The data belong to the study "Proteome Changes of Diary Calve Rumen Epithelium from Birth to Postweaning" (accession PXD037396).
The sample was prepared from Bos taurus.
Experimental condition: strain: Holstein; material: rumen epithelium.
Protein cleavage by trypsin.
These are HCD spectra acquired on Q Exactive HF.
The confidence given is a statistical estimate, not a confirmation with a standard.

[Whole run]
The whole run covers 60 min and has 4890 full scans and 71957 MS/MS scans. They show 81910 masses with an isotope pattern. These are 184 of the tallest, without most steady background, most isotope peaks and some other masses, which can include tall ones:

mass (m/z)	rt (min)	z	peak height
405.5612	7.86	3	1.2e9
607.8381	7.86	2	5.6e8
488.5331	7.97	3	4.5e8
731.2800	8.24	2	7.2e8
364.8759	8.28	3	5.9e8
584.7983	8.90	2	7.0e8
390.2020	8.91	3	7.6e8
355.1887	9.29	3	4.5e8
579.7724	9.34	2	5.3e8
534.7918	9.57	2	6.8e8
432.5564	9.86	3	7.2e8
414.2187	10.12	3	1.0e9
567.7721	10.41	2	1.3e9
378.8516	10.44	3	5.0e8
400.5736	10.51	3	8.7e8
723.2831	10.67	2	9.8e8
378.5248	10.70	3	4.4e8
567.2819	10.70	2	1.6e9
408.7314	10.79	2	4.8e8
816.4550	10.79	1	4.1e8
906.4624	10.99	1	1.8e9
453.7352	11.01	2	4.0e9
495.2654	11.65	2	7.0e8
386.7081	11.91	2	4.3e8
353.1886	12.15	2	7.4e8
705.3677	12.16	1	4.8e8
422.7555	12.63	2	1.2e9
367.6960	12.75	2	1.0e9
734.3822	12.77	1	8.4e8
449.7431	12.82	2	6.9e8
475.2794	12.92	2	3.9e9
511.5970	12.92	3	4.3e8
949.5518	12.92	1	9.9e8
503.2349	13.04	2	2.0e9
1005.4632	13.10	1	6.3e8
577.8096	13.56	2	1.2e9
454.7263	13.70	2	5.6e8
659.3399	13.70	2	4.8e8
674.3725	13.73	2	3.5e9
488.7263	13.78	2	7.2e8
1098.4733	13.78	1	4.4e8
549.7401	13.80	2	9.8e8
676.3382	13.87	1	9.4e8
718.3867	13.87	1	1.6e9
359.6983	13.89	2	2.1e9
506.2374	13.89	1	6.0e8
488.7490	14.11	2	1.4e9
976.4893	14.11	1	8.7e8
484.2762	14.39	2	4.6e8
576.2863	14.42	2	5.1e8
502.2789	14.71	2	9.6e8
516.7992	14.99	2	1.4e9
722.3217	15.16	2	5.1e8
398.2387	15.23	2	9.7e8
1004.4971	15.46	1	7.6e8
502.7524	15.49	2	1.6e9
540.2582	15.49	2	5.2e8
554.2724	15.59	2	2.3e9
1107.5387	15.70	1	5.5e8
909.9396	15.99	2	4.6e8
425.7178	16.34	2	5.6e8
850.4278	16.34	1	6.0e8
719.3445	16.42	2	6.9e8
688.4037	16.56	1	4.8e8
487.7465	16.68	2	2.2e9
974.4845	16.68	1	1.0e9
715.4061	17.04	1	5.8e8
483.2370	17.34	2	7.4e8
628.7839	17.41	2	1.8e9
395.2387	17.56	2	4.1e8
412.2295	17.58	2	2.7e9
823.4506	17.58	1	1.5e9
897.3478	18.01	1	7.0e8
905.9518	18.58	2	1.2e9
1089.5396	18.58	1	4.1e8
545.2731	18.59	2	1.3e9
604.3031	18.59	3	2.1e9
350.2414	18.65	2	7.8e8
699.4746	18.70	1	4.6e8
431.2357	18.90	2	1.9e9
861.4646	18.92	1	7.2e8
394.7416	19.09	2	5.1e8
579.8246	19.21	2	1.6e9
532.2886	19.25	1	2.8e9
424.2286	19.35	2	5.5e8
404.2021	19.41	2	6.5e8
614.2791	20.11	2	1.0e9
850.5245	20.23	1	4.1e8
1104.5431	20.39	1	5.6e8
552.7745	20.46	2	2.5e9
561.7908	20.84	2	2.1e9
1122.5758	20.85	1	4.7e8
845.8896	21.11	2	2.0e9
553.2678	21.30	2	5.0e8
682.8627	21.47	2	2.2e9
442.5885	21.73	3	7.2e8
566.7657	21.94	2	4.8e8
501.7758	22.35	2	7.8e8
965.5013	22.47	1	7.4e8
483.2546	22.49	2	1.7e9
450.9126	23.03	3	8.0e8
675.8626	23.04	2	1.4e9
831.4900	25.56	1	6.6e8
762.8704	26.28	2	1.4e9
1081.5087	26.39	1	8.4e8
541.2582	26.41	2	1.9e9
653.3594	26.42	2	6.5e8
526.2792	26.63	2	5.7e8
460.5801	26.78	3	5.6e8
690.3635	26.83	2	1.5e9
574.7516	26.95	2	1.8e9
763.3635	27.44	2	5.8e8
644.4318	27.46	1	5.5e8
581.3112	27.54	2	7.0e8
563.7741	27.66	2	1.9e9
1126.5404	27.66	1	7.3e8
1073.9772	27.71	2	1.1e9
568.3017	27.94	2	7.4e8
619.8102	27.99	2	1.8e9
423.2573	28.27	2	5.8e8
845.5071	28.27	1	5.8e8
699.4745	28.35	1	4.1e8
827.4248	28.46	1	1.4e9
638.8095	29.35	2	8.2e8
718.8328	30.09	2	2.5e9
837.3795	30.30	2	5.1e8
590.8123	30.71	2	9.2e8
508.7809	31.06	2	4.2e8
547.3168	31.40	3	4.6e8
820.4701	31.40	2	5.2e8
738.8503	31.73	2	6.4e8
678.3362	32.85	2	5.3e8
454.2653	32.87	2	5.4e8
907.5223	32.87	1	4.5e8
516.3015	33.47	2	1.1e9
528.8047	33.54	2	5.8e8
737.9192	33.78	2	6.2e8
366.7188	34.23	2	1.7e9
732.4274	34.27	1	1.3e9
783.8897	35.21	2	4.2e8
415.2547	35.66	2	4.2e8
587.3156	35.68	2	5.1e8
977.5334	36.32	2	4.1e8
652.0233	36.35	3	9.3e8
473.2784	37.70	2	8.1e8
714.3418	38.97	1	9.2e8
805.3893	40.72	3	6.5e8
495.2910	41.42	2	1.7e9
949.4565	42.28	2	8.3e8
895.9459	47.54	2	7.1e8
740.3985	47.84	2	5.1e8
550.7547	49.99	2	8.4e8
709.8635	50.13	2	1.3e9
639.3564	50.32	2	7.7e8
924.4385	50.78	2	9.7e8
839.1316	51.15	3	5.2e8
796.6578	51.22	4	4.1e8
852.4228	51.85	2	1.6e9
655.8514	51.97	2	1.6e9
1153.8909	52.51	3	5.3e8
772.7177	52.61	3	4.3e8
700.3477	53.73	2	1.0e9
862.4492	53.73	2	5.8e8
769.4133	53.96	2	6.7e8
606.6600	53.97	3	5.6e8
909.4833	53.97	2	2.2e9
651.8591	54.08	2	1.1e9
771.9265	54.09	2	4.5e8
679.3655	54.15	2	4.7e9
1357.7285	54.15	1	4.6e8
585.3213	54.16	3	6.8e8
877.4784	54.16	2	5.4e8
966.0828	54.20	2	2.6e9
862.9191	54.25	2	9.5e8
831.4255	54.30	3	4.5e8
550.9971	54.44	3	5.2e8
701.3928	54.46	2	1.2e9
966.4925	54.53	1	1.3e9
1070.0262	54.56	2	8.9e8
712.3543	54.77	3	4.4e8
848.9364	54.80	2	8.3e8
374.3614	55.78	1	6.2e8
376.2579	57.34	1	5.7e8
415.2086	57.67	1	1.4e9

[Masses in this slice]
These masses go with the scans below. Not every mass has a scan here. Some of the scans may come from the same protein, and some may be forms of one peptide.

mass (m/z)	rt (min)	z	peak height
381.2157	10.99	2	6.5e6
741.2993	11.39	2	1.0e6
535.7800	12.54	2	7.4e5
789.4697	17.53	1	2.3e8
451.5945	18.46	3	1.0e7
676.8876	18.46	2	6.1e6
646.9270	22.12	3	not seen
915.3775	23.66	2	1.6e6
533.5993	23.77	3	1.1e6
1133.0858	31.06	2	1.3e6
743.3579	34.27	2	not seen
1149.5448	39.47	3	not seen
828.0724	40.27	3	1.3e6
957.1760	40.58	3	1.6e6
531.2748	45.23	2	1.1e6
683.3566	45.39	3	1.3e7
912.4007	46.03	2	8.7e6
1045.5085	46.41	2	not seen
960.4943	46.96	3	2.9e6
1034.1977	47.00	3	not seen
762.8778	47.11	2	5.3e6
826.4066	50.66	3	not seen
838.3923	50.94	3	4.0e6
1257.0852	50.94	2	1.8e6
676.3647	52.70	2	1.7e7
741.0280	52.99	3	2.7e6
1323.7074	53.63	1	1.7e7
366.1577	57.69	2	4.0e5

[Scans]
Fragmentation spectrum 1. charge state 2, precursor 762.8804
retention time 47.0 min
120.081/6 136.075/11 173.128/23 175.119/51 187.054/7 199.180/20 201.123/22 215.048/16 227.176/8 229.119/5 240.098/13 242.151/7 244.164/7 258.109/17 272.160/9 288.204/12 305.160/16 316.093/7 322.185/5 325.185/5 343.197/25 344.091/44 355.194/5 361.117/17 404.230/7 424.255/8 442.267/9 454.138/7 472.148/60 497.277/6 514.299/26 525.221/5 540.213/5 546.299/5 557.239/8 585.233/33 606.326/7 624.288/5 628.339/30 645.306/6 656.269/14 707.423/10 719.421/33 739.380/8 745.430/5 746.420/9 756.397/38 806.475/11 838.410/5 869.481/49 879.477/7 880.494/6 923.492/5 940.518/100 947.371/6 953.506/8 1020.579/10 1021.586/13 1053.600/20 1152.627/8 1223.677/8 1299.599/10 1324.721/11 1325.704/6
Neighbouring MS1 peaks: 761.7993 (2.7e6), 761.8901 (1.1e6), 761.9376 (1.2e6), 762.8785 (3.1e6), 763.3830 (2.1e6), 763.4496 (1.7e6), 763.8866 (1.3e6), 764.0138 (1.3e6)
Interpretation: C[Pyro-carbamidomethyl]AEQIALQNPELR, favoured
Ion assignments: 175.119 -> y(1)+, 187.054 -> a(2)+, 215.048 -> b(2)+, 240.098 -> int. EQ-H2O, 242.151 -> int. QI, 258.109 -> int. EQ, 288.204 -> y(2)+, 316.093 -> a(3)+, 344.091 -> b(3)+, 454.138 -> b(4)-H2O+, 472.148 -> b(4)+, 514.299 -> y(4)+, 557.239 -> a(5)+, 585.233 -> b(5)+, 628.339 -> y(5)+, 656.269 -> b(6)+, 756.397 -> y(6)+, 869.481 -> y(7)+, 923.492 -> y(8)-NH3+, 940.518 -> y(8)+, 1053.600 -> y(9)+

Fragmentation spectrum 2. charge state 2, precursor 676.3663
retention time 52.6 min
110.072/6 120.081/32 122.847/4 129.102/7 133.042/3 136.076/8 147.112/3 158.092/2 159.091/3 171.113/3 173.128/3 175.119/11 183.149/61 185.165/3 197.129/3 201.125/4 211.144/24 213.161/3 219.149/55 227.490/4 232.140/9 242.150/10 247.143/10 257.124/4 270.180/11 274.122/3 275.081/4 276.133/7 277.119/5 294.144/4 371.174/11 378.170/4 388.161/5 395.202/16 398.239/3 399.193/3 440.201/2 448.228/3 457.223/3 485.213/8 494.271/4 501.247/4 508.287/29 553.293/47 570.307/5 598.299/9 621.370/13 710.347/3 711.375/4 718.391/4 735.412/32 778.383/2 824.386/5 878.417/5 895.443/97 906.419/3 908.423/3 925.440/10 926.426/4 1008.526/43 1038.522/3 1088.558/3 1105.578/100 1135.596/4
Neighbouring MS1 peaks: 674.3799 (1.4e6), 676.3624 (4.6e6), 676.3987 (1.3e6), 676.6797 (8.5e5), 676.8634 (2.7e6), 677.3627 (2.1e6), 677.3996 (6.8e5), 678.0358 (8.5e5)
Interpretation: FVPLC[Carbamidomethyl]NILYGR, secure
Ion assignments: 120.081 -> imm. F, 133.042 -> imm. C(cam), 136.076 -> imm. Y, 158.092 -> y(1)-NH3+, 175.119 -> y(1)+, 183.149 -> int. PL-CO, 197.129 -> int. VP, 211.144 -> int. PL, 219.149 -> a(2)+, 232.140 -> y(2)+, 247.143 -> b(2)+, 274.122 -> int. LC[Carbamidomethyl], 275.081 -> int. C[Carbamidomethyl]N, 371.174 -> int. PLC[Carbamidomethyl], 388.161 -> int. LC[Carbamidomethyl]N, 395.202 -> y(3)+, 448.228 -> y(7)++, 485.213 -> int. PLC[Carbamidomethyl]N, 501.247 -> int. LC[Carbamidomethyl]NI, 508.287 -> y(4)+, 553.293 -> y(9)++, 598.299 -> int. PLC[Carbamidomethyl]NI, 621.370 -> y(5)+, 718.391 -> y(6)-NH3+, 735.412 -> y(6)+, 878.417 -> y(7)-NH3+, 895.443 -> y(7)+, 1008.526 -> y(8)+, 1088.558 -> y(9)-NH3+, 1105.578 -> y(9)+

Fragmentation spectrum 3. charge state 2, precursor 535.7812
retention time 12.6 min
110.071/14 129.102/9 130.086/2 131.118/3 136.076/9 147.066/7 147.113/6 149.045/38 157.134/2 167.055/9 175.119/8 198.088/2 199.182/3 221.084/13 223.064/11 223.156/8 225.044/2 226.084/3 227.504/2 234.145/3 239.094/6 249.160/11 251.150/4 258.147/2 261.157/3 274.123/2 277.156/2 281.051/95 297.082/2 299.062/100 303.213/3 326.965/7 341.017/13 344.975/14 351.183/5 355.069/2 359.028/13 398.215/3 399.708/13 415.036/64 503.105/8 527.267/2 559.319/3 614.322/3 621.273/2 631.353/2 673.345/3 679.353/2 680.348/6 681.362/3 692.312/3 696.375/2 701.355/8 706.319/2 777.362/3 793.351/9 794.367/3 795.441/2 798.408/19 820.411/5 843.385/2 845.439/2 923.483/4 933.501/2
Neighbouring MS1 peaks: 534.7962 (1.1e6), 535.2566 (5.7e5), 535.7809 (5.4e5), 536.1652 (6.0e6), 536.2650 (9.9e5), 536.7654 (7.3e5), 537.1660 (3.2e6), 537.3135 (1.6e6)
Interpretation: HIFFQHGGK, probable
Ion assignments: 110.071 -> imm. H, 129.102 -> y(1)-H2O+, 130.086 -> y(1)-NH3+, 147.113 -> y(1)+, 223.156 -> a(2)+, 251.150 -> b(2)+, 261.157 -> y(3)+, 398.215 -> b(3)+, 527.267 -> precursor-NH3++, 673.345 -> b(5)+, 820.411 -> y(7)+, 933.501 -> y(8)+

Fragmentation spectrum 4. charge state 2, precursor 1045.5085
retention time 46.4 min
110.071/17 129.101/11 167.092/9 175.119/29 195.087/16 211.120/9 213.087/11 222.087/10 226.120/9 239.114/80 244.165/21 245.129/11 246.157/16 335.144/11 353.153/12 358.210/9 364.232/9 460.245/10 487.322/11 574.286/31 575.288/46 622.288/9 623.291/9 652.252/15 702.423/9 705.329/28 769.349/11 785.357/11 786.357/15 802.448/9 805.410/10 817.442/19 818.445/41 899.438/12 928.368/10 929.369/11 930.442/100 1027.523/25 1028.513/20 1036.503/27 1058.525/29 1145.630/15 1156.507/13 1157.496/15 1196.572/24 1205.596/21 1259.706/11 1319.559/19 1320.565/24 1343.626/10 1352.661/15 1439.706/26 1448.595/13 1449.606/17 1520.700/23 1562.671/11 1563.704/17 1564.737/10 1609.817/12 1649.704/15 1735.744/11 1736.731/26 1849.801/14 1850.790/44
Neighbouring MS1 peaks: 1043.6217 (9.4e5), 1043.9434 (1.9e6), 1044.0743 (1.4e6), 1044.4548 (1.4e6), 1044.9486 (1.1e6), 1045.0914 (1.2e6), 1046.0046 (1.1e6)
Interpretation: ETSYGLSFFKPQPGNFDR, probable
Ion assignments: 175.119 -> y(1)+, 213.087 -> b(2)-H2O+, 705.329 -> y(6)+, 805.410 -> y(14)++, 930.442 -> y(8)+, 1036.503 -> precursor-H2O++, 1058.525 -> y(9)+, 1205.596 -> y(10)+, 1352.661 -> y(11)+, 1439.706 -> y(12)+, 1609.817 -> y(14)+

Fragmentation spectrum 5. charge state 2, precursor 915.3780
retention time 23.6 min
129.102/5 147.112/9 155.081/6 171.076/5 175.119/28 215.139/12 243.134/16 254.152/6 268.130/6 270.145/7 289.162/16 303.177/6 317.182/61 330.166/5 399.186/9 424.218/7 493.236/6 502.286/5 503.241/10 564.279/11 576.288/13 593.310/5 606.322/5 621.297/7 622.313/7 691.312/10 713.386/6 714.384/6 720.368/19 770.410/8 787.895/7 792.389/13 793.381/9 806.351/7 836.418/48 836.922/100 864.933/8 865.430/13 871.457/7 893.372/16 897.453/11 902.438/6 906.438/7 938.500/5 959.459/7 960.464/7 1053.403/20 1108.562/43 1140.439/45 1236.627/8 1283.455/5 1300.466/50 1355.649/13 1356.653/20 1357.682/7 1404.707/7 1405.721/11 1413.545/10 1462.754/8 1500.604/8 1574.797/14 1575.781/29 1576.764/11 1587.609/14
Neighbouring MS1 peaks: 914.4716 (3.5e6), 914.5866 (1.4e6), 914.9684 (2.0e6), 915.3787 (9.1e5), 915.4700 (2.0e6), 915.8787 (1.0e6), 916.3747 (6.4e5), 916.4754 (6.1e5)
Interpretation: LESSLC[Carbamidomethyl]SC[Carbamidomethyl]SDDC[Carbamidomethyl]LQR, secure
Ion assignments: 175.119 -> y(1)+, 215.139 -> a(2)+, 243.134 -> b(2)+, 303.177 -> y(2)+, 330.166 -> b(3)+, 399.186 -> b(4)-H2O+, 576.288 -> y(4)+, 691.312 -> y(5)+, 806.351 -> y(6)+, 893.372 -> y(7)+, 1053.403 -> y(8)+, 1140.439 -> y(9)+, 1283.455 -> y(10)-NH3+, 1300.466 -> y(10)+, 1413.545 -> y(11)+, 1500.604 -> y(12)+, 1587.609 -> y(13)+

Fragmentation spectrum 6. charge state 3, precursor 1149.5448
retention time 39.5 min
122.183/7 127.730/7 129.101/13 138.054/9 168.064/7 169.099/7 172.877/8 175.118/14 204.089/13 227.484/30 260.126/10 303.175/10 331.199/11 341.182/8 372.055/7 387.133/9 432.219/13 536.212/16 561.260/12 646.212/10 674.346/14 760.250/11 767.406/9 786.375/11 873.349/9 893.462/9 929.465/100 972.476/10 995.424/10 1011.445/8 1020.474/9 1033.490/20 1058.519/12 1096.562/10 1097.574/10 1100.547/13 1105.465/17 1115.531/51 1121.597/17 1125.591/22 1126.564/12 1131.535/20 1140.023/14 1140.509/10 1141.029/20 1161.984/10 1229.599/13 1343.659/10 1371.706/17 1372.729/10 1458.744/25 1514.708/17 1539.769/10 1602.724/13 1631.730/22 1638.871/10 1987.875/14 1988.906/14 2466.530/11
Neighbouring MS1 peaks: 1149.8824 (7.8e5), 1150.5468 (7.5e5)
Interpretation: SATVKPGAVGAGEFVSPC[Carbamidomethyl]ESGDNLGEPSALEEQR selected as M+1, favoured / SATVKPGAVGAGEFVSPC[Carbamidomethyl]ESGDN[Deamidated]LGEPSALEEQR, outside chance
Ion assignments (first sequence): 175.118 -> y(1)+, 260.126 -> b(3)+, 303.175 -> y(2)+, 341.182 -> b(4)-H2O+, 387.133 -> int. PC[Carbamidomethyl]E, 432.219 -> y(3)+, 561.260 -> y(4)+, 646.212 -> int. PC[Carbamidomethyl]ESGD, 674.346 -> y(5)+, 929.465 -> y(8)+, 1058.519 -> y(9)+, 1115.531 -> y(10)+, 1125.591 -> b(13)+, 1371.706 -> b(15)+, 1458.744 -> b(16)+, 1514.708 -> y(14)+, 1987.875 -> y(18)+, 1988.906 -> b(21)+

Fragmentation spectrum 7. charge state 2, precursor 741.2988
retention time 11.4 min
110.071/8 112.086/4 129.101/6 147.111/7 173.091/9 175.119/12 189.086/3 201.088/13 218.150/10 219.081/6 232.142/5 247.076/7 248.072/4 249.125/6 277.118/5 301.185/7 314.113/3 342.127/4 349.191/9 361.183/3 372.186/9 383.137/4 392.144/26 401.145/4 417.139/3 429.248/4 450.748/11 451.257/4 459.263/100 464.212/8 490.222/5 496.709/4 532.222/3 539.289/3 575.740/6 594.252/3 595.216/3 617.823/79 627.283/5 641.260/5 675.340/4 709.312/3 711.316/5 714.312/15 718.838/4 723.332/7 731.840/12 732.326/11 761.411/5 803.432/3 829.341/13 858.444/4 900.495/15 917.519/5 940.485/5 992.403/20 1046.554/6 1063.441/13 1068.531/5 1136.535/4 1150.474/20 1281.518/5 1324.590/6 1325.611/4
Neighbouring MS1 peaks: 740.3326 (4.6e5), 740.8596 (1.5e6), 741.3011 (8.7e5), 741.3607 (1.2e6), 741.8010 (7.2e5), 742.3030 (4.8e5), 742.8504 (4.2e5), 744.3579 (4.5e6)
Interpretation: EAMSAYDSHEEGR, secure
Ion assignments: 110.071 -> imm. H, 112.086 -> imm. R-NH3, 173.091 -> a(2)+, 175.119 -> y(1)+, 201.088 -> b(2)+, 232.142 -> y(2)+, 314.113 -> b(3)-H2O+, 361.183 -> y(3)+, 401.145 -> b(4)-H2O+, 490.222 -> y(4)+, 496.709 -> y(8)++, 532.222 -> y(9)++, 575.740 -> y(10)++, 627.283 -> y(5)+, 641.260 -> y(11)++, 714.312 -> y(6)+, 829.341 -> y(7)+, 992.403 -> y(8)+, 1063.441 -> y(9)+, 1150.474 -> y(10)+, 1281.518 -> y(11)+

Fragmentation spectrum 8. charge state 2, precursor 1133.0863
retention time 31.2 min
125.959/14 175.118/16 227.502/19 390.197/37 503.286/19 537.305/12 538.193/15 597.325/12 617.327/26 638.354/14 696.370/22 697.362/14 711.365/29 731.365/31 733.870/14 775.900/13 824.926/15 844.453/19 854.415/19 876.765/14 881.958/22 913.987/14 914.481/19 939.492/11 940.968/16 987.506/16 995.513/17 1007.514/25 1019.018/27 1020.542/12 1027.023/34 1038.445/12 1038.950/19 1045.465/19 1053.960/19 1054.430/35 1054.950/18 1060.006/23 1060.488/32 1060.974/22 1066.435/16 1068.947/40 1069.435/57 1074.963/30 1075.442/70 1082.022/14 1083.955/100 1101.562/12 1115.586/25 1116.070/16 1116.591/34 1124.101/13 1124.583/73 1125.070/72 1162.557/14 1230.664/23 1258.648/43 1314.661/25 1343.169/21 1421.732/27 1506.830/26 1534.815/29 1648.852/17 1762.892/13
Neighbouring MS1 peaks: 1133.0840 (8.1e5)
Interpretation: [Acetyl]-AVPETRPNHTIYINNLNEK, secure
Ion assignments: 390.197 -> y(3)+, 503.286 -> y(4)+, 617.327 -> y(5)+, 696.370 -> b(6)+, 711.365 -> b(12)++, 731.365 -> y(6)+, 824.926 -> b(14)++, 844.453 -> y(7)+, 881.958 -> b(15)++, 913.987 -> y(15)++, 914.481 -> y(15)++ 13C, 995.513 -> b(17)++, 1007.514 -> y(8)+, 1027.023 -> y(17)++, 1124.101 -> precursor-H2O++, 1124.583 -> precursor-NH3++, 1230.664 -> a(11)+, 1258.648 -> b(11)+, 1421.732 -> b(12)+, 1534.815 -> b(13)+, 1648.852 -> b(14)+, 1762.892 -> b(15)+

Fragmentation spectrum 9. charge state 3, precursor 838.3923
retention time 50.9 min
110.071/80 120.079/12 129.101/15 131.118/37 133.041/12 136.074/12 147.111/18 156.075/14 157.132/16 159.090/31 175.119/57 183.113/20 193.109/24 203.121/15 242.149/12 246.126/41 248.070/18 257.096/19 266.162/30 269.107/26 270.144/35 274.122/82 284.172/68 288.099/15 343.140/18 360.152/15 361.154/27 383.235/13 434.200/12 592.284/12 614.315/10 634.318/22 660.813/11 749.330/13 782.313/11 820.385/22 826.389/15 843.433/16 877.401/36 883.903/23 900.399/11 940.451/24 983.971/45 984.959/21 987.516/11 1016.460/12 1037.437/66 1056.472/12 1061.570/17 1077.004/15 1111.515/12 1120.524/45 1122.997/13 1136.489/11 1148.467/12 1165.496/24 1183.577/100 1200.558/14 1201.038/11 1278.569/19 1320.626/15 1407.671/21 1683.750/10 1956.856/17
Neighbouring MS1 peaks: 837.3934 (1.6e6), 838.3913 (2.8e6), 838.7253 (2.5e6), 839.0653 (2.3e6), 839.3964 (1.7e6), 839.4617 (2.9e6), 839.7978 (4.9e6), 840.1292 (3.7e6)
Interpretation: IC[Carbamidomethyl]SWSLDMLSHPQDSMELVHK, secure
Ion assignments: 110.071 -> imm. H, 129.101 -> y(1)-H2O+, 133.041 -> imm. C(cam), 147.111 -> y(1)+, 159.090 -> imm. W, 246.126 -> a(2)+, 248.070 -> int. C[Carbamidomethyl]S, 266.162 -> y(2)-H2O+, 274.122 -> b(2)+, 284.172 -> y(2)+, 343.140 -> b(3)-H2O+, 361.154 -> b(3)+, 383.235 -> y(3)+, 592.284 -> y(10)++, 660.813 -> y(11)++, 826.389 -> y(14)++, 843.433 -> y(7)+, 883.903 -> y(15)++, 940.451 -> y(16)++, 983.971 -> y(17)++, 1077.004 -> y(18)++, 1111.515 -> y(19)-H2O++, 1120.524 -> y(19)++, 1183.577 -> y(10)+, 1200.558 -> y(20)++, 1320.626 -> y(11)+, 1407.671 -> y(12)+

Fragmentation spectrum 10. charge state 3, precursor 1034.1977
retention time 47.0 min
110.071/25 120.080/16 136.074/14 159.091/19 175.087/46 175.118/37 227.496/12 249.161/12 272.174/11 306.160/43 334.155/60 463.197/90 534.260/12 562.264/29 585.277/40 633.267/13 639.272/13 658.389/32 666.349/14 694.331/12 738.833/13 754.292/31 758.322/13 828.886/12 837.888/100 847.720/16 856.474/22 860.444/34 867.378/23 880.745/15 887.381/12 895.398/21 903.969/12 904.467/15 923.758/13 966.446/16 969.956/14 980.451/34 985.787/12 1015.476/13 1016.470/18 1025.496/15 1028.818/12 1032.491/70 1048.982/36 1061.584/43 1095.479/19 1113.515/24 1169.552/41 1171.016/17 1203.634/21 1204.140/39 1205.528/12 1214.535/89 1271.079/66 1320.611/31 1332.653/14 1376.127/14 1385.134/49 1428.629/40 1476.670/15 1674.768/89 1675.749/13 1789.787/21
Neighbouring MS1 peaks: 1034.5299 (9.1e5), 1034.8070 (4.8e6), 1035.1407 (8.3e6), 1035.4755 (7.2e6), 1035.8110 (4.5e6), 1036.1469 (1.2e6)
Interpretation: WLQEHPESAYNLVNSPHLKPAWVLDR selected as M+1, uncertain
Ion assignments: 110.071 -> imm. H, 136.074 -> imm. Y, 159.091 -> imm. W, 175.118 -> y(1)+, 272.174 -> a(2)+, 694.331 -> b(5)+, 856.474 -> y(7)+, 1203.634 -> y(21)++, 1204.140 -> y(21)++ 13C

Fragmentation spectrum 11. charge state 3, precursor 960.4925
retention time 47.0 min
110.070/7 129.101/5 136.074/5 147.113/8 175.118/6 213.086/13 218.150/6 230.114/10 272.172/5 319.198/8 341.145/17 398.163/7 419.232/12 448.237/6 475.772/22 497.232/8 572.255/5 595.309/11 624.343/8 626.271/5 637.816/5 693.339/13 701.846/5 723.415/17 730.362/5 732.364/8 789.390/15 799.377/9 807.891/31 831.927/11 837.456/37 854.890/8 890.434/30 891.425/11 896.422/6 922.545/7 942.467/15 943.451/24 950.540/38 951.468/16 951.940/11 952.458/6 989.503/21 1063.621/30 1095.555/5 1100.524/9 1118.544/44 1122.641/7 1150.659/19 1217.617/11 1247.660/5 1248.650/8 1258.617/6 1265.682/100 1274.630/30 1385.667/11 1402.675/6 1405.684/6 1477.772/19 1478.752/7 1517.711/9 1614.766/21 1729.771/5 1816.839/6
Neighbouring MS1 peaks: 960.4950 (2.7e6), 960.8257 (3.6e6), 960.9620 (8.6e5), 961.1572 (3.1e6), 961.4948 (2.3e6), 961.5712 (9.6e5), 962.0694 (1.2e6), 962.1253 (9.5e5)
Interpretation: RPQELVNLLSDPDQGVEVTGHFETAK, secure
Ion assignments: 110.070 -> imm. H, 129.101 -> y(1)-H2O+, 147.113 -> y(1)+, 213.086 -> int. DP, 218.150 -> y(2)+, 319.198 -> y(3)+, 341.145 -> int. PDQ, 419.232 -> b(7)++, 448.237 -> y(4)+, 475.772 -> b(8)++, 497.232 -> int. PDQGV, 595.309 -> y(5)+, 624.343 -> b(5)+, 637.816 -> y(12)++, 693.339 -> y(13)-NH3++, 701.846 -> y(13)++, 723.415 -> b(6)+, 732.364 -> y(6)+, 789.390 -> y(7)+, 799.377 -> y(15)-NH3++, 807.891 -> y(15)++, 831.927 -> b(15)++, 837.456 -> b(7)+, 890.434 -> y(8)+, 922.545 -> a(8)+, 950.540 -> b(8)+, 989.503 -> y(9)+, 1063.621 -> b(9)+, 1100.524 -> y(10)-H2O+, 1118.544 -> y(10)+, 1150.659 -> b(10)+, 1217.617 -> y(11)+, 1247.660 -> b(11)-H2O+, 1248.650 -> b(11)-NH3+, 1265.682 -> b(11)+, 1274.630 -> y(12)+, 1385.667 -> y(13)-NH3+, 1402.675 -> y(13)+, 1477.772 -> b(13)+, 1517.711 -> y(14)+, 1614.766 -> y(15)+, 1729.771 -> y(16)+, 1816.839 -> y(17)+

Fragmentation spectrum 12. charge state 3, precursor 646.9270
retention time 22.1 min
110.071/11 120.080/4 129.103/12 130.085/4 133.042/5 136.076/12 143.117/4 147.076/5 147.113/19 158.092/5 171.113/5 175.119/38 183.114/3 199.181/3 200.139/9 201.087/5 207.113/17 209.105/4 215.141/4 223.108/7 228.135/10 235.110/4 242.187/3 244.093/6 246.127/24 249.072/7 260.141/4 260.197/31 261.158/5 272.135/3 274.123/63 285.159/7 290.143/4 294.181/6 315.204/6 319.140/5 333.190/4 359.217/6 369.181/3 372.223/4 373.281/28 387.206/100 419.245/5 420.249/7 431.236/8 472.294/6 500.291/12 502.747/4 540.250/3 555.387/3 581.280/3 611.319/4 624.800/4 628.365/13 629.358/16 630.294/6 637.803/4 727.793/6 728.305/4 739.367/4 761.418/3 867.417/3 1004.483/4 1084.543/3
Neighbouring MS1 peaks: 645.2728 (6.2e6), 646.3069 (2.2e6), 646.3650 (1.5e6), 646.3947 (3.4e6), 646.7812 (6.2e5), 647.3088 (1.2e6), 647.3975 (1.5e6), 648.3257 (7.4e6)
Interpretation: AYSYC[Carbamidomethyl]GGGNHGYDNEFK, probable
Ion assignments: 110.071 -> imm. H, 120.080 -> imm. F, 129.103 -> y(1)-H2O+, 130.085 -> y(1)-NH3+, 133.042 -> imm. C(cam), 136.076 -> imm. Y, 147.113 -> y(1)+, 207.113 -> a(2)+, 235.110 -> b(2)+, 294.181 -> y(2)+, 727.793 -> y(13)++

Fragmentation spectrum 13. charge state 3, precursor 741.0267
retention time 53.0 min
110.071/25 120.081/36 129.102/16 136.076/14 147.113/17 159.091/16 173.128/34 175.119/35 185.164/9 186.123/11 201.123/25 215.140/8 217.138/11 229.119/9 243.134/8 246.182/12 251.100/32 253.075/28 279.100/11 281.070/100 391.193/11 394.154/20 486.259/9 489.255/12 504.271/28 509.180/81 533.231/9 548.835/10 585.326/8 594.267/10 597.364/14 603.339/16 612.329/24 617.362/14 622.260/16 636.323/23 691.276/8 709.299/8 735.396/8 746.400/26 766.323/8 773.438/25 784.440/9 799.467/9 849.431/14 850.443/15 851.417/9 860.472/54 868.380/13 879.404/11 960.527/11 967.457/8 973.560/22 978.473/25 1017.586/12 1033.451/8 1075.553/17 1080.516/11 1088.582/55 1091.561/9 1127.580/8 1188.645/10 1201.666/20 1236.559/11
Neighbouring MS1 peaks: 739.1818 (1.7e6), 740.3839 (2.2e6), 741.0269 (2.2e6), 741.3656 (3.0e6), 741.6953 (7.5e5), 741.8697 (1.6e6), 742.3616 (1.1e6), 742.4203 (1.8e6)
Interpretation: DYFEEYGKIDTIEIITDR selected as M+1, probable
Ion assignments: 120.081 -> imm. F, 136.076 -> imm. Y, 175.119 -> y(1)+, 251.100 -> a(2)+, 279.100 -> b(2)+, 391.193 -> y(3)+, 486.259 -> y(4)-H2O+, 504.271 -> y(4)+, 617.362 -> y(5)+, 622.260 -> b(10)-NH3++, 746.400 -> y(6)+, 960.527 -> y(8)+, 1075.553 -> y(9)+, 1188.645 -> y(10)+

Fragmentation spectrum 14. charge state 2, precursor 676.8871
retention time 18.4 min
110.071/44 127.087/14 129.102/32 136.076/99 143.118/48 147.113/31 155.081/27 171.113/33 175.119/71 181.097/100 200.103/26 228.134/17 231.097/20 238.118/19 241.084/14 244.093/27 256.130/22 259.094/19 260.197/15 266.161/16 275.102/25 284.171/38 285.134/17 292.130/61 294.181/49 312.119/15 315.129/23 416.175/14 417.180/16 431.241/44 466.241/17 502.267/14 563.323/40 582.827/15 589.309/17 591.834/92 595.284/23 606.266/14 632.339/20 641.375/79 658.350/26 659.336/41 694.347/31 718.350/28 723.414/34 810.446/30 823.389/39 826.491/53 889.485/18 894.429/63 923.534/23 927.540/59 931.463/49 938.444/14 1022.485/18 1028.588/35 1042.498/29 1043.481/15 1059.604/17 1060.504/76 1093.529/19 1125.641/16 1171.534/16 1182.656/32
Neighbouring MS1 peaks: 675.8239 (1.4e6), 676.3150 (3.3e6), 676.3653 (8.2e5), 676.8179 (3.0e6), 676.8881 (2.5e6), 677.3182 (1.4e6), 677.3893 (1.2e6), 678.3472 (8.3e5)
Interpretation: GIGPTTGKPLHFK, secure
Ion assignments: 110.071 -> imm. H, 129.102 -> y(1)-H2O+, 143.118 -> a(2)+, 147.113 -> y(1)+, 171.113 -> b(2)+, 228.134 -> b(3)+, 238.118 -> int. GPT-H2O, 256.130 -> int. GPT, 294.181 -> y(2)+, 431.241 -> y(3)+, 563.323 -> y(10)++, 582.827 -> y(11)-H2O++, 591.834 -> y(11)++, 641.375 -> y(5)+, 826.491 -> y(7)+, 927.540 -> y(8)+, 1028.588 -> y(9)+, 1125.641 -> y(10)+, 1182.656 -> y(11)+

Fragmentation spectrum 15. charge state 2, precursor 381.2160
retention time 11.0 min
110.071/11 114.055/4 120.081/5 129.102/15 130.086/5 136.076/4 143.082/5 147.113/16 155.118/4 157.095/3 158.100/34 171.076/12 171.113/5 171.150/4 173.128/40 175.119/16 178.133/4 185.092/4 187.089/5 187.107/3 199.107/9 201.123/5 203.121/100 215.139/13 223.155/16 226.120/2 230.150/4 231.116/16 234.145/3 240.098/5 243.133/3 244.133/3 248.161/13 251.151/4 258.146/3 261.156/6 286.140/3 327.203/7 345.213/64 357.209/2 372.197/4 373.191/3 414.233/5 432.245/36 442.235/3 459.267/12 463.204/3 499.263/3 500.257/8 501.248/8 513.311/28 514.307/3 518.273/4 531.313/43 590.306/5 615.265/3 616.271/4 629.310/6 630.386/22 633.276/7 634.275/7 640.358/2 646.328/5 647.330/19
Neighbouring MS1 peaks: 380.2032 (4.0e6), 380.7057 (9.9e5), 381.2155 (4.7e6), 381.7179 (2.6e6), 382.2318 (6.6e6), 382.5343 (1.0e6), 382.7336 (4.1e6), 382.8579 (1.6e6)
Interpretation: MVVSPTK, secure
Ion assignments: 129.102 -> y(1)-H2O+, 130.086 -> y(1)-NH3+, 147.113 -> y(1)+, 171.113 -> int. PT-CO, 185.092 -> int. SP, 187.107 -> int. VS, 199.107 -> int. PT, 203.121 -> a(2)+, 230.150 -> y(2)-H2O+, 231.116 -> b(2)+, 248.161 -> y(2)+, 286.140 -> int. SPT, 327.203 -> y(3)-H2O+, 345.213 -> y(3)+, 414.233 -> y(4)-H2O+, 432.245 -> y(4)+, 531.313 -> y(5)+, 630.386 -> y(6)+

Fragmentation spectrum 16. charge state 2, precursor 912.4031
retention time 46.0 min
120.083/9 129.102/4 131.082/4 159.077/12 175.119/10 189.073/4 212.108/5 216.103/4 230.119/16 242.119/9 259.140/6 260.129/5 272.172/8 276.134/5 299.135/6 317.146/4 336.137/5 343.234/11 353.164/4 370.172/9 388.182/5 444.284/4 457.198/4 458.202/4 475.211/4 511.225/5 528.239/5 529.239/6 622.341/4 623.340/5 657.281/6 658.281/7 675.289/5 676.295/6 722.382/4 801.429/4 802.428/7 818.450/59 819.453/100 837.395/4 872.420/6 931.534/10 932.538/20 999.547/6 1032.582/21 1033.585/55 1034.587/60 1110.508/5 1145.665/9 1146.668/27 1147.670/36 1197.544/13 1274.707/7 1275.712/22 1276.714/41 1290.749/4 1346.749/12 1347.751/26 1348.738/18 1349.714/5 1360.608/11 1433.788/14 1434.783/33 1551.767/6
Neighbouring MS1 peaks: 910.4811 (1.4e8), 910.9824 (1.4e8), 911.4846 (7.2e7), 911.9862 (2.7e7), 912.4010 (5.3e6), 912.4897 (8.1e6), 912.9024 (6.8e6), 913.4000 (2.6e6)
Interpretation: MGFQYSC[Carbamidomethyl]IDDYTPVK, probable
Ion assignments: 120.083 -> imm. F, 129.102 -> y(1)-H2O+, 336.137 -> b(3)+, 343.234 -> y(3)+, 444.284 -> y(4)+, 722.382 -> y(6)+, 837.395 -> y(7)+, 1110.508 -> y(9)+, 1197.544 -> y(10)+, 1360.608 -> y(11)+

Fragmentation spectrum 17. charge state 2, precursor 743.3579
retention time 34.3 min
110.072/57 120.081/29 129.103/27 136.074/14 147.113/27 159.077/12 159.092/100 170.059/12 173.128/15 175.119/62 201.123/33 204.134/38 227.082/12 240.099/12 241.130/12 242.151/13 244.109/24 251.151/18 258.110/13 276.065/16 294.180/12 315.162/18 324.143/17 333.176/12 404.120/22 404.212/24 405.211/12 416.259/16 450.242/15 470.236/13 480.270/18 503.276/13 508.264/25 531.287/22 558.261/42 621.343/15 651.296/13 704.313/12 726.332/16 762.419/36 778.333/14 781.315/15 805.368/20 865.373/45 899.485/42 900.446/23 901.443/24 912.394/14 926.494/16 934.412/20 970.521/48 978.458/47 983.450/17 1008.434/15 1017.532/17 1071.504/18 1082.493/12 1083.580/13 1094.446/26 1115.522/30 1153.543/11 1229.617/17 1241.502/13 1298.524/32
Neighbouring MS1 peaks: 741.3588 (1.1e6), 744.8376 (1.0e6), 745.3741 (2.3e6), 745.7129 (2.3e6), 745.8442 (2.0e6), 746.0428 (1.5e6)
Interpretation: ALWHLSC[Carbamidomethyl]DVAEGK, secure
Ion assignments: 110.072 -> imm. H, 129.103 -> y(1)-H2O+, 147.113 -> y(1)+, 159.092 -> imm. W, 204.134 -> y(2)+, 240.099 -> int. AEG-H2O, 258.110 -> int. AEG, 315.162 -> y(3)-H2O+, 333.176 -> y(3)+, 404.212 -> y(4)+, 480.270 -> a(4)+, 503.276 -> y(5)+, 508.264 -> b(4)+, 558.261 -> y(10)++, 621.343 -> b(5)+, 651.296 -> y(11)++, 778.333 -> y(7)+, 865.373 -> y(8)+, 978.458 -> y(9)+, 983.450 -> b(8)+, 1082.493 -> b(9)+, 1115.522 -> y(10)+, 1153.543 -> b(10)+

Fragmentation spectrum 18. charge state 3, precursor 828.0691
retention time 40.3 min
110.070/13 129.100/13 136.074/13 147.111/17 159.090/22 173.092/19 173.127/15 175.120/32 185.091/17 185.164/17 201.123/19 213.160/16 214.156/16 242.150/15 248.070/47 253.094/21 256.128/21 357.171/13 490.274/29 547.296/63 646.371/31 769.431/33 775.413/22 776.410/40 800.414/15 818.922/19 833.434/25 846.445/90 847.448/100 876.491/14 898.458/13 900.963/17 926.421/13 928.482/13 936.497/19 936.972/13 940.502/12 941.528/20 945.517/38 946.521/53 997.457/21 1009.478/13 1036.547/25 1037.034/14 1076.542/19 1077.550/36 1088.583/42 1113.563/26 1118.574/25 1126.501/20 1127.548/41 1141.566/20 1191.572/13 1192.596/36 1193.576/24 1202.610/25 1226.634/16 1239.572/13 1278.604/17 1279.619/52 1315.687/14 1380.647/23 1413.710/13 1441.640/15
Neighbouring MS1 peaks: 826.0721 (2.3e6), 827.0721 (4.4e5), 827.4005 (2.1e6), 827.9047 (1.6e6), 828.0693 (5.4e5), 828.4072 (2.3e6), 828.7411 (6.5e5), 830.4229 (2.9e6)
Interpretation: SC[Carbamidomethyl]YSLADQLELNPDFSRPNKK, probable
Ion assignments: 129.100 -> y(1)-H2O+, 136.074 -> imm. Y, 147.111 -> y(1)+, 248.070 -> b(2)+, 876.491 -> y(7)+, 900.963 -> y(15)++, 936.497 -> y(16)++, 1036.547 -> y(18)++, 1088.583 -> y(9)+, 1202.610 -> y(10)+, 1315.687 -> y(11)+

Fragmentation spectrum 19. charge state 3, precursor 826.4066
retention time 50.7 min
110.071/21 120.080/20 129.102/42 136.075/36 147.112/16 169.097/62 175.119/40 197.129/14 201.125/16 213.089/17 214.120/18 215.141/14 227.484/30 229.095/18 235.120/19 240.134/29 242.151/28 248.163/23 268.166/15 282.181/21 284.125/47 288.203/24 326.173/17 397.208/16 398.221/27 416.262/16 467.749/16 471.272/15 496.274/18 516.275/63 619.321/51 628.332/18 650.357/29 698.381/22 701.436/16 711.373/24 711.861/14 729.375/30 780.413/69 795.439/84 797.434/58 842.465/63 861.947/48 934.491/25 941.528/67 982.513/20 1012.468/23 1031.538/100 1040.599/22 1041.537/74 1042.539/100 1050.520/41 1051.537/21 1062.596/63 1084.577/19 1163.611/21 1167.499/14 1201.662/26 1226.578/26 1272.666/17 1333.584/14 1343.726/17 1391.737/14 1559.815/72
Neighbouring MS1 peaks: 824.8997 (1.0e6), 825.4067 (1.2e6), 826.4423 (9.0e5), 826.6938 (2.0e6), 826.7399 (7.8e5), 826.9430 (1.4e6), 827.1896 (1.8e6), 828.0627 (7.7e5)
Interpretation: EKEQC[Carbamidomethyl]C[Carbamidomethyl]VSLAAGLPHFSAGIFR, probable
Ion assignments: 110.071 -> imm. H, 120.080 -> imm. F, 175.119 -> y(1)+, 240.134 -> b(2)-H2O+, 242.151 -> int. AGL, 268.166 -> int. GLP, 467.749 -> y(8)++, 516.275 -> y(9)++, 628.332 -> y(12)-NH3++, 650.357 -> y(6)+, 780.413 -> y(7)-NH3+, 797.434 -> y(7)+, 934.491 -> y(8)+, 1031.538 -> y(9)+, 1201.662 -> y(11)+, 1272.666 -> y(12)+, 1333.584 -> b(12)+, 1343.726 -> y(13)+
Probable second peptide in the scan: KEVGDVTIVVNNAGAIYPADLLSTKDEEITK, 4+, precursor 826.44. Ions: 147.112 -> y(1)+, 248.163 -> y(2)+, 729.375 -> b(7)+, 842.465 -> b(8)+, 941.528 -> b(9)+, 1040.599 -> b(10)+, 1163.611 -> y(10)+, 1559.815 -> y(14)+

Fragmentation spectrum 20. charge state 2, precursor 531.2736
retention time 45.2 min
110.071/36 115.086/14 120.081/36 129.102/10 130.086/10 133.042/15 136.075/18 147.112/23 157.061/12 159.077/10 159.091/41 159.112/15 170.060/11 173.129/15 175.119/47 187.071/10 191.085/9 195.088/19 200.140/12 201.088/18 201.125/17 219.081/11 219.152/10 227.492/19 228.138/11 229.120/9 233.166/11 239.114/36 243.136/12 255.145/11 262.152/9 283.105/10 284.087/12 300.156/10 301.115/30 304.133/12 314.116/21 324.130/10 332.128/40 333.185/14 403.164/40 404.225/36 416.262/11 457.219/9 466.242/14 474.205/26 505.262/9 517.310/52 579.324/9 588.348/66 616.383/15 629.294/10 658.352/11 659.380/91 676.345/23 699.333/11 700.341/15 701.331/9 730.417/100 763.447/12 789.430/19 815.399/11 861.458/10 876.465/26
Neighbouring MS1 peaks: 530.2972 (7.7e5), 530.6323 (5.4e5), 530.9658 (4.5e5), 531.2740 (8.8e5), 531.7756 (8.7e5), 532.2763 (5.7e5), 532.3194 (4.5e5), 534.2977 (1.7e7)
Interpretation: [Acetyl]-ASMAAAIAASR, secure
Ion assignments: 159.077 -> int. AS, 175.119 -> y(1)+, 191.085 -> int. SM-CO, 201.088 -> b(2)+, 219.081 -> int. SM, 262.152 -> y(2)+, 304.133 -> a(3)+, 314.116 -> b(3)-H2O+, 332.128 -> b(3)+, 333.185 -> y(3)+, 403.164 -> b(4)+, 404.225 -> y(4)+, 466.242 -> y(10)-NH3++, 474.205 -> b(5)+, 517.310 -> y(5)+, 588.348 -> y(6)+, 659.380 -> y(7)+, 730.417 -> y(8)+, 861.458 -> y(9)+

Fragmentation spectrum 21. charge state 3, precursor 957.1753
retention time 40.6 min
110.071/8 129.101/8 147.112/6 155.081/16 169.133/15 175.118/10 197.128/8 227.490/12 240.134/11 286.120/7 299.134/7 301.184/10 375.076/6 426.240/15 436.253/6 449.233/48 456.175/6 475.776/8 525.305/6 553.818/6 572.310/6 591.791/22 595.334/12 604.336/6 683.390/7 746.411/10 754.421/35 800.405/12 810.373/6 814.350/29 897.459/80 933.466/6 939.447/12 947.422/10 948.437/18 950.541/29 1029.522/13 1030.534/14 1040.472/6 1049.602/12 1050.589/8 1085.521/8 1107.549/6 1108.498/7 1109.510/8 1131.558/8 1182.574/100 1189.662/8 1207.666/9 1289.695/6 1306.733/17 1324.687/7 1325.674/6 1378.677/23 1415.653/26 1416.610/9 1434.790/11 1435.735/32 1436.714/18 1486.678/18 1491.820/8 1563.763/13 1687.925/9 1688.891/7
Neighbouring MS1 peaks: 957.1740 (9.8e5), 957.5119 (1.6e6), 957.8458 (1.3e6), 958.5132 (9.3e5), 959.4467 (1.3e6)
Interpretation: KAVQGGAAAPVVGTVQGPVPGMPPMTQAPR, secure
Ion assignments: 155.081 -> int. GP, 169.133 -> int. PV-CO, 175.118 -> y(1)+, 197.128 -> int. PV, 240.134 -> int. AAP, 286.120 -> int. PGM, 426.240 -> b(10)++, 449.233 -> y(8)++, 475.776 -> b(11)++, 525.305 -> b(12)++, 553.818 -> b(13)++, 572.310 -> y(5)+, 591.791 -> y(11)++, 595.334 -> b(14)-H2O++, 604.336 -> b(14)++, 683.390 -> b(8)+, 746.411 -> b(17)++, 754.421 -> b(9)+, 800.405 -> y(7)+, 897.459 -> y(8)+, 950.541 -> b(11)+, 1049.602 -> b(12)+, 1085.521 -> y(10)+, 1182.574 -> y(11)+, 1189.662 -> b(14)-H2O+, 1207.666 -> b(14)+, 1306.733 -> b(15)+, 1378.677 -> y(13)+, 1434.790 -> b(16)+, 1435.735 -> y(14)+, 1491.820 -> b(17)+, 1563.763 -> y(15)+, 1687.925 -> b(19)+

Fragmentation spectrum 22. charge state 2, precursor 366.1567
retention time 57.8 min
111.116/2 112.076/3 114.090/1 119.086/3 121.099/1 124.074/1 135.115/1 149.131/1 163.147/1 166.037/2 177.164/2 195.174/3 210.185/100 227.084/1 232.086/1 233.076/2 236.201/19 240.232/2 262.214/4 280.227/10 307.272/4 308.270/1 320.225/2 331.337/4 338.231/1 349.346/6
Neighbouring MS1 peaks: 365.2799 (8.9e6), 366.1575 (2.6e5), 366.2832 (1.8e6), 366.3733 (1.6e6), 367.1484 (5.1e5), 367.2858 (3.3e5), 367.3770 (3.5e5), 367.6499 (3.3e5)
Interpretation: no confident match

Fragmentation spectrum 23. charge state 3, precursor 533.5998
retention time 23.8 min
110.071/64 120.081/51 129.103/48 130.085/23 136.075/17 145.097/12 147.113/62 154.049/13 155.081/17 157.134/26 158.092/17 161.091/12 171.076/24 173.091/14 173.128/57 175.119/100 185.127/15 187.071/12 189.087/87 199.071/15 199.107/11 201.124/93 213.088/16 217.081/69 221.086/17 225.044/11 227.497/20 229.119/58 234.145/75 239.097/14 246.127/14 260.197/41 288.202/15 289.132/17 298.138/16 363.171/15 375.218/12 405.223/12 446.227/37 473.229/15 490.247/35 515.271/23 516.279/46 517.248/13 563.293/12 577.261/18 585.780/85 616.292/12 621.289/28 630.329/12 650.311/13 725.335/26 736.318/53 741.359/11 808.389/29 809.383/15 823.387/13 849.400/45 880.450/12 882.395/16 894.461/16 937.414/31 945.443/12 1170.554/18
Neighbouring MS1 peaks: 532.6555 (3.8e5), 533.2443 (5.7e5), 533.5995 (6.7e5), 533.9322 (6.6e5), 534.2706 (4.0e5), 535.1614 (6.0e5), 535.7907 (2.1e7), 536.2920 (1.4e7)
Interpretation: VESLPGAHGTGFPDSK, secure
Ion assignments: 110.071 -> imm. H, 120.081 -> imm. F, 129.103 -> y(1)-H2O+, 130.085 -> y(1)-NH3+, 147.113 -> y(1)+, 201.124 -> a(2)+, 229.119 -> b(2)+, 234.145 -> y(2)+, 298.138 -> b(3)-H2O+, 446.227 -> y(4)+, 473.229 -> y(9)++, 577.261 -> y(12)-NH3++, 585.780 -> y(12)++, 650.311 -> y(6)+, 741.359 -> y(15)-H2O++, 808.389 -> y(8)+, 945.443 -> y(9)+, 1170.554 -> y(12)+

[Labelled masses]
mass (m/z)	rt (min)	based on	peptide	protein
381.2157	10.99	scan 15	MVVSPTK	NCL
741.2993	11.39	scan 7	EAMSAYDSHEEGR	AGL
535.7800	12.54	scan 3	HIFFQHGGK	FBXO6
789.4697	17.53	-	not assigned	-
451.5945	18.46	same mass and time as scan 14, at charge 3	GIGPTTGKPLHFK	PPID
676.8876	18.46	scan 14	GIGPTTGKPLHFK	PPID
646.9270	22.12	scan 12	AYSYC[Carbamidomethyl]GGGNHGYDNEFK	ENPP3
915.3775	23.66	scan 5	LESSLC[Carbamidomethyl]SC[Carbamidomethyl]SDDC[Carbamidomethyl]LQR	ENPP3
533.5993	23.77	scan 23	VESLPGAHGTGFPDSK	FBXO6
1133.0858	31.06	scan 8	[Acetyl]-AVPETRPNHTIYINNLNEK	SNRPA
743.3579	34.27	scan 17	ALWHLSC[Carbamidomethyl]DVAEGK	AGL
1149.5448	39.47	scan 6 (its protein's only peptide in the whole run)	SATVKPGAVGAGEFVSPC[Carbamidomethyl]ESGDNLGEPSALEEQR selected as M+1 (uncertain)	TP53BP1 (rests on one peptide)
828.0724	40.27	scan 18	SC[Carbamidomethyl]YSLADQLELNPDFSRPNKK	AGL
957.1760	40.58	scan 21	KAVQGGAAAPVVGTVQGPVPGMPPMTQAPR	SNRPA
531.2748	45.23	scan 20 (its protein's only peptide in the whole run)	[Acetyl]-ASMAAAIAASR	Uncharacterized protein C1orf198 homolog (Q58CU6) (rests on one peptide)
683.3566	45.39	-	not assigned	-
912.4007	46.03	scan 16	MGFQYSC[Carbamidomethyl]IDDYTPVK	BST1
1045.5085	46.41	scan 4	ETSYGLSFFKPQPGNFDR	SAMM50
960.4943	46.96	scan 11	RPQELVNLLSDPDQGVEVTGHFETAK	ITIH4
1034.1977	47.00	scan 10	WLQEHPESAYNLVNSPHLKPAWVLDR selected as M+1 (uncertain)	AGL, if the peptide is right
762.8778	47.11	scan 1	C[Pyro-carbamidomethyl]AEQIALQNPELR (uncertain)	BST1, if the peptide is right
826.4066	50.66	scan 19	EKEQC[Carbamidomethyl]C[Carbamidomethyl]VSLAAGLPHFSAGIFR	AGL
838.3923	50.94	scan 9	IC[Carbamidomethyl]SWSLDMLSHPQDSMELVHK	DYNC1I2
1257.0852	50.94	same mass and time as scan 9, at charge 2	IC[Carbamidomethyl]SWSLDMLSHPQDSMELVHK	DYNC1I2
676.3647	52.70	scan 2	FVPLC[Carbamidomethyl]NILYGR	BST1
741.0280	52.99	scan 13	DYFEEYGKIDTIEIITDR selected as M+1	-
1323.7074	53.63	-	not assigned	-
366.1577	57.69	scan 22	not assigned	-

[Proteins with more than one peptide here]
- Scans 2 and 16: 2 peptides of ADP-ribosyl cyclase/cyclic ADP-ribose hydrolase (BST1, F1MLP3). These scans cover residues 128-138 and 255-269 of its 318 residues. Scan 1 may belong here too.
- Scans 3 and 23: 2 peptides of F-box only protein 6 (FBXO6, Q3SX24). These scans cover residues 106-121 and 222-230 of its 265 residues.
- Scans 5 and 12: 2 peptides of Ectonucleotide pyrophosphatase/phosphodiesterase family member 3 (ENPP3, P15396). These scans cover residues 108-122 and 473-489 of its 874 residues.
- Scans 7, 17, 18 and 19: 4 peptides of Glycogen debranching enzyme (AGL, A0AAA9SJD1). These scans cover residues 171-191, 253-265, 579-591 and 1076-1097 of its 1579 residues. Scan 10 may belong here too.
- Scans 8 and 21: 2 peptides of U1 small nuclear ribonucleoprotein A (SNRPA, Q2KIR1). These scans cover residues 2-20 and 123-152 of its 282 residues.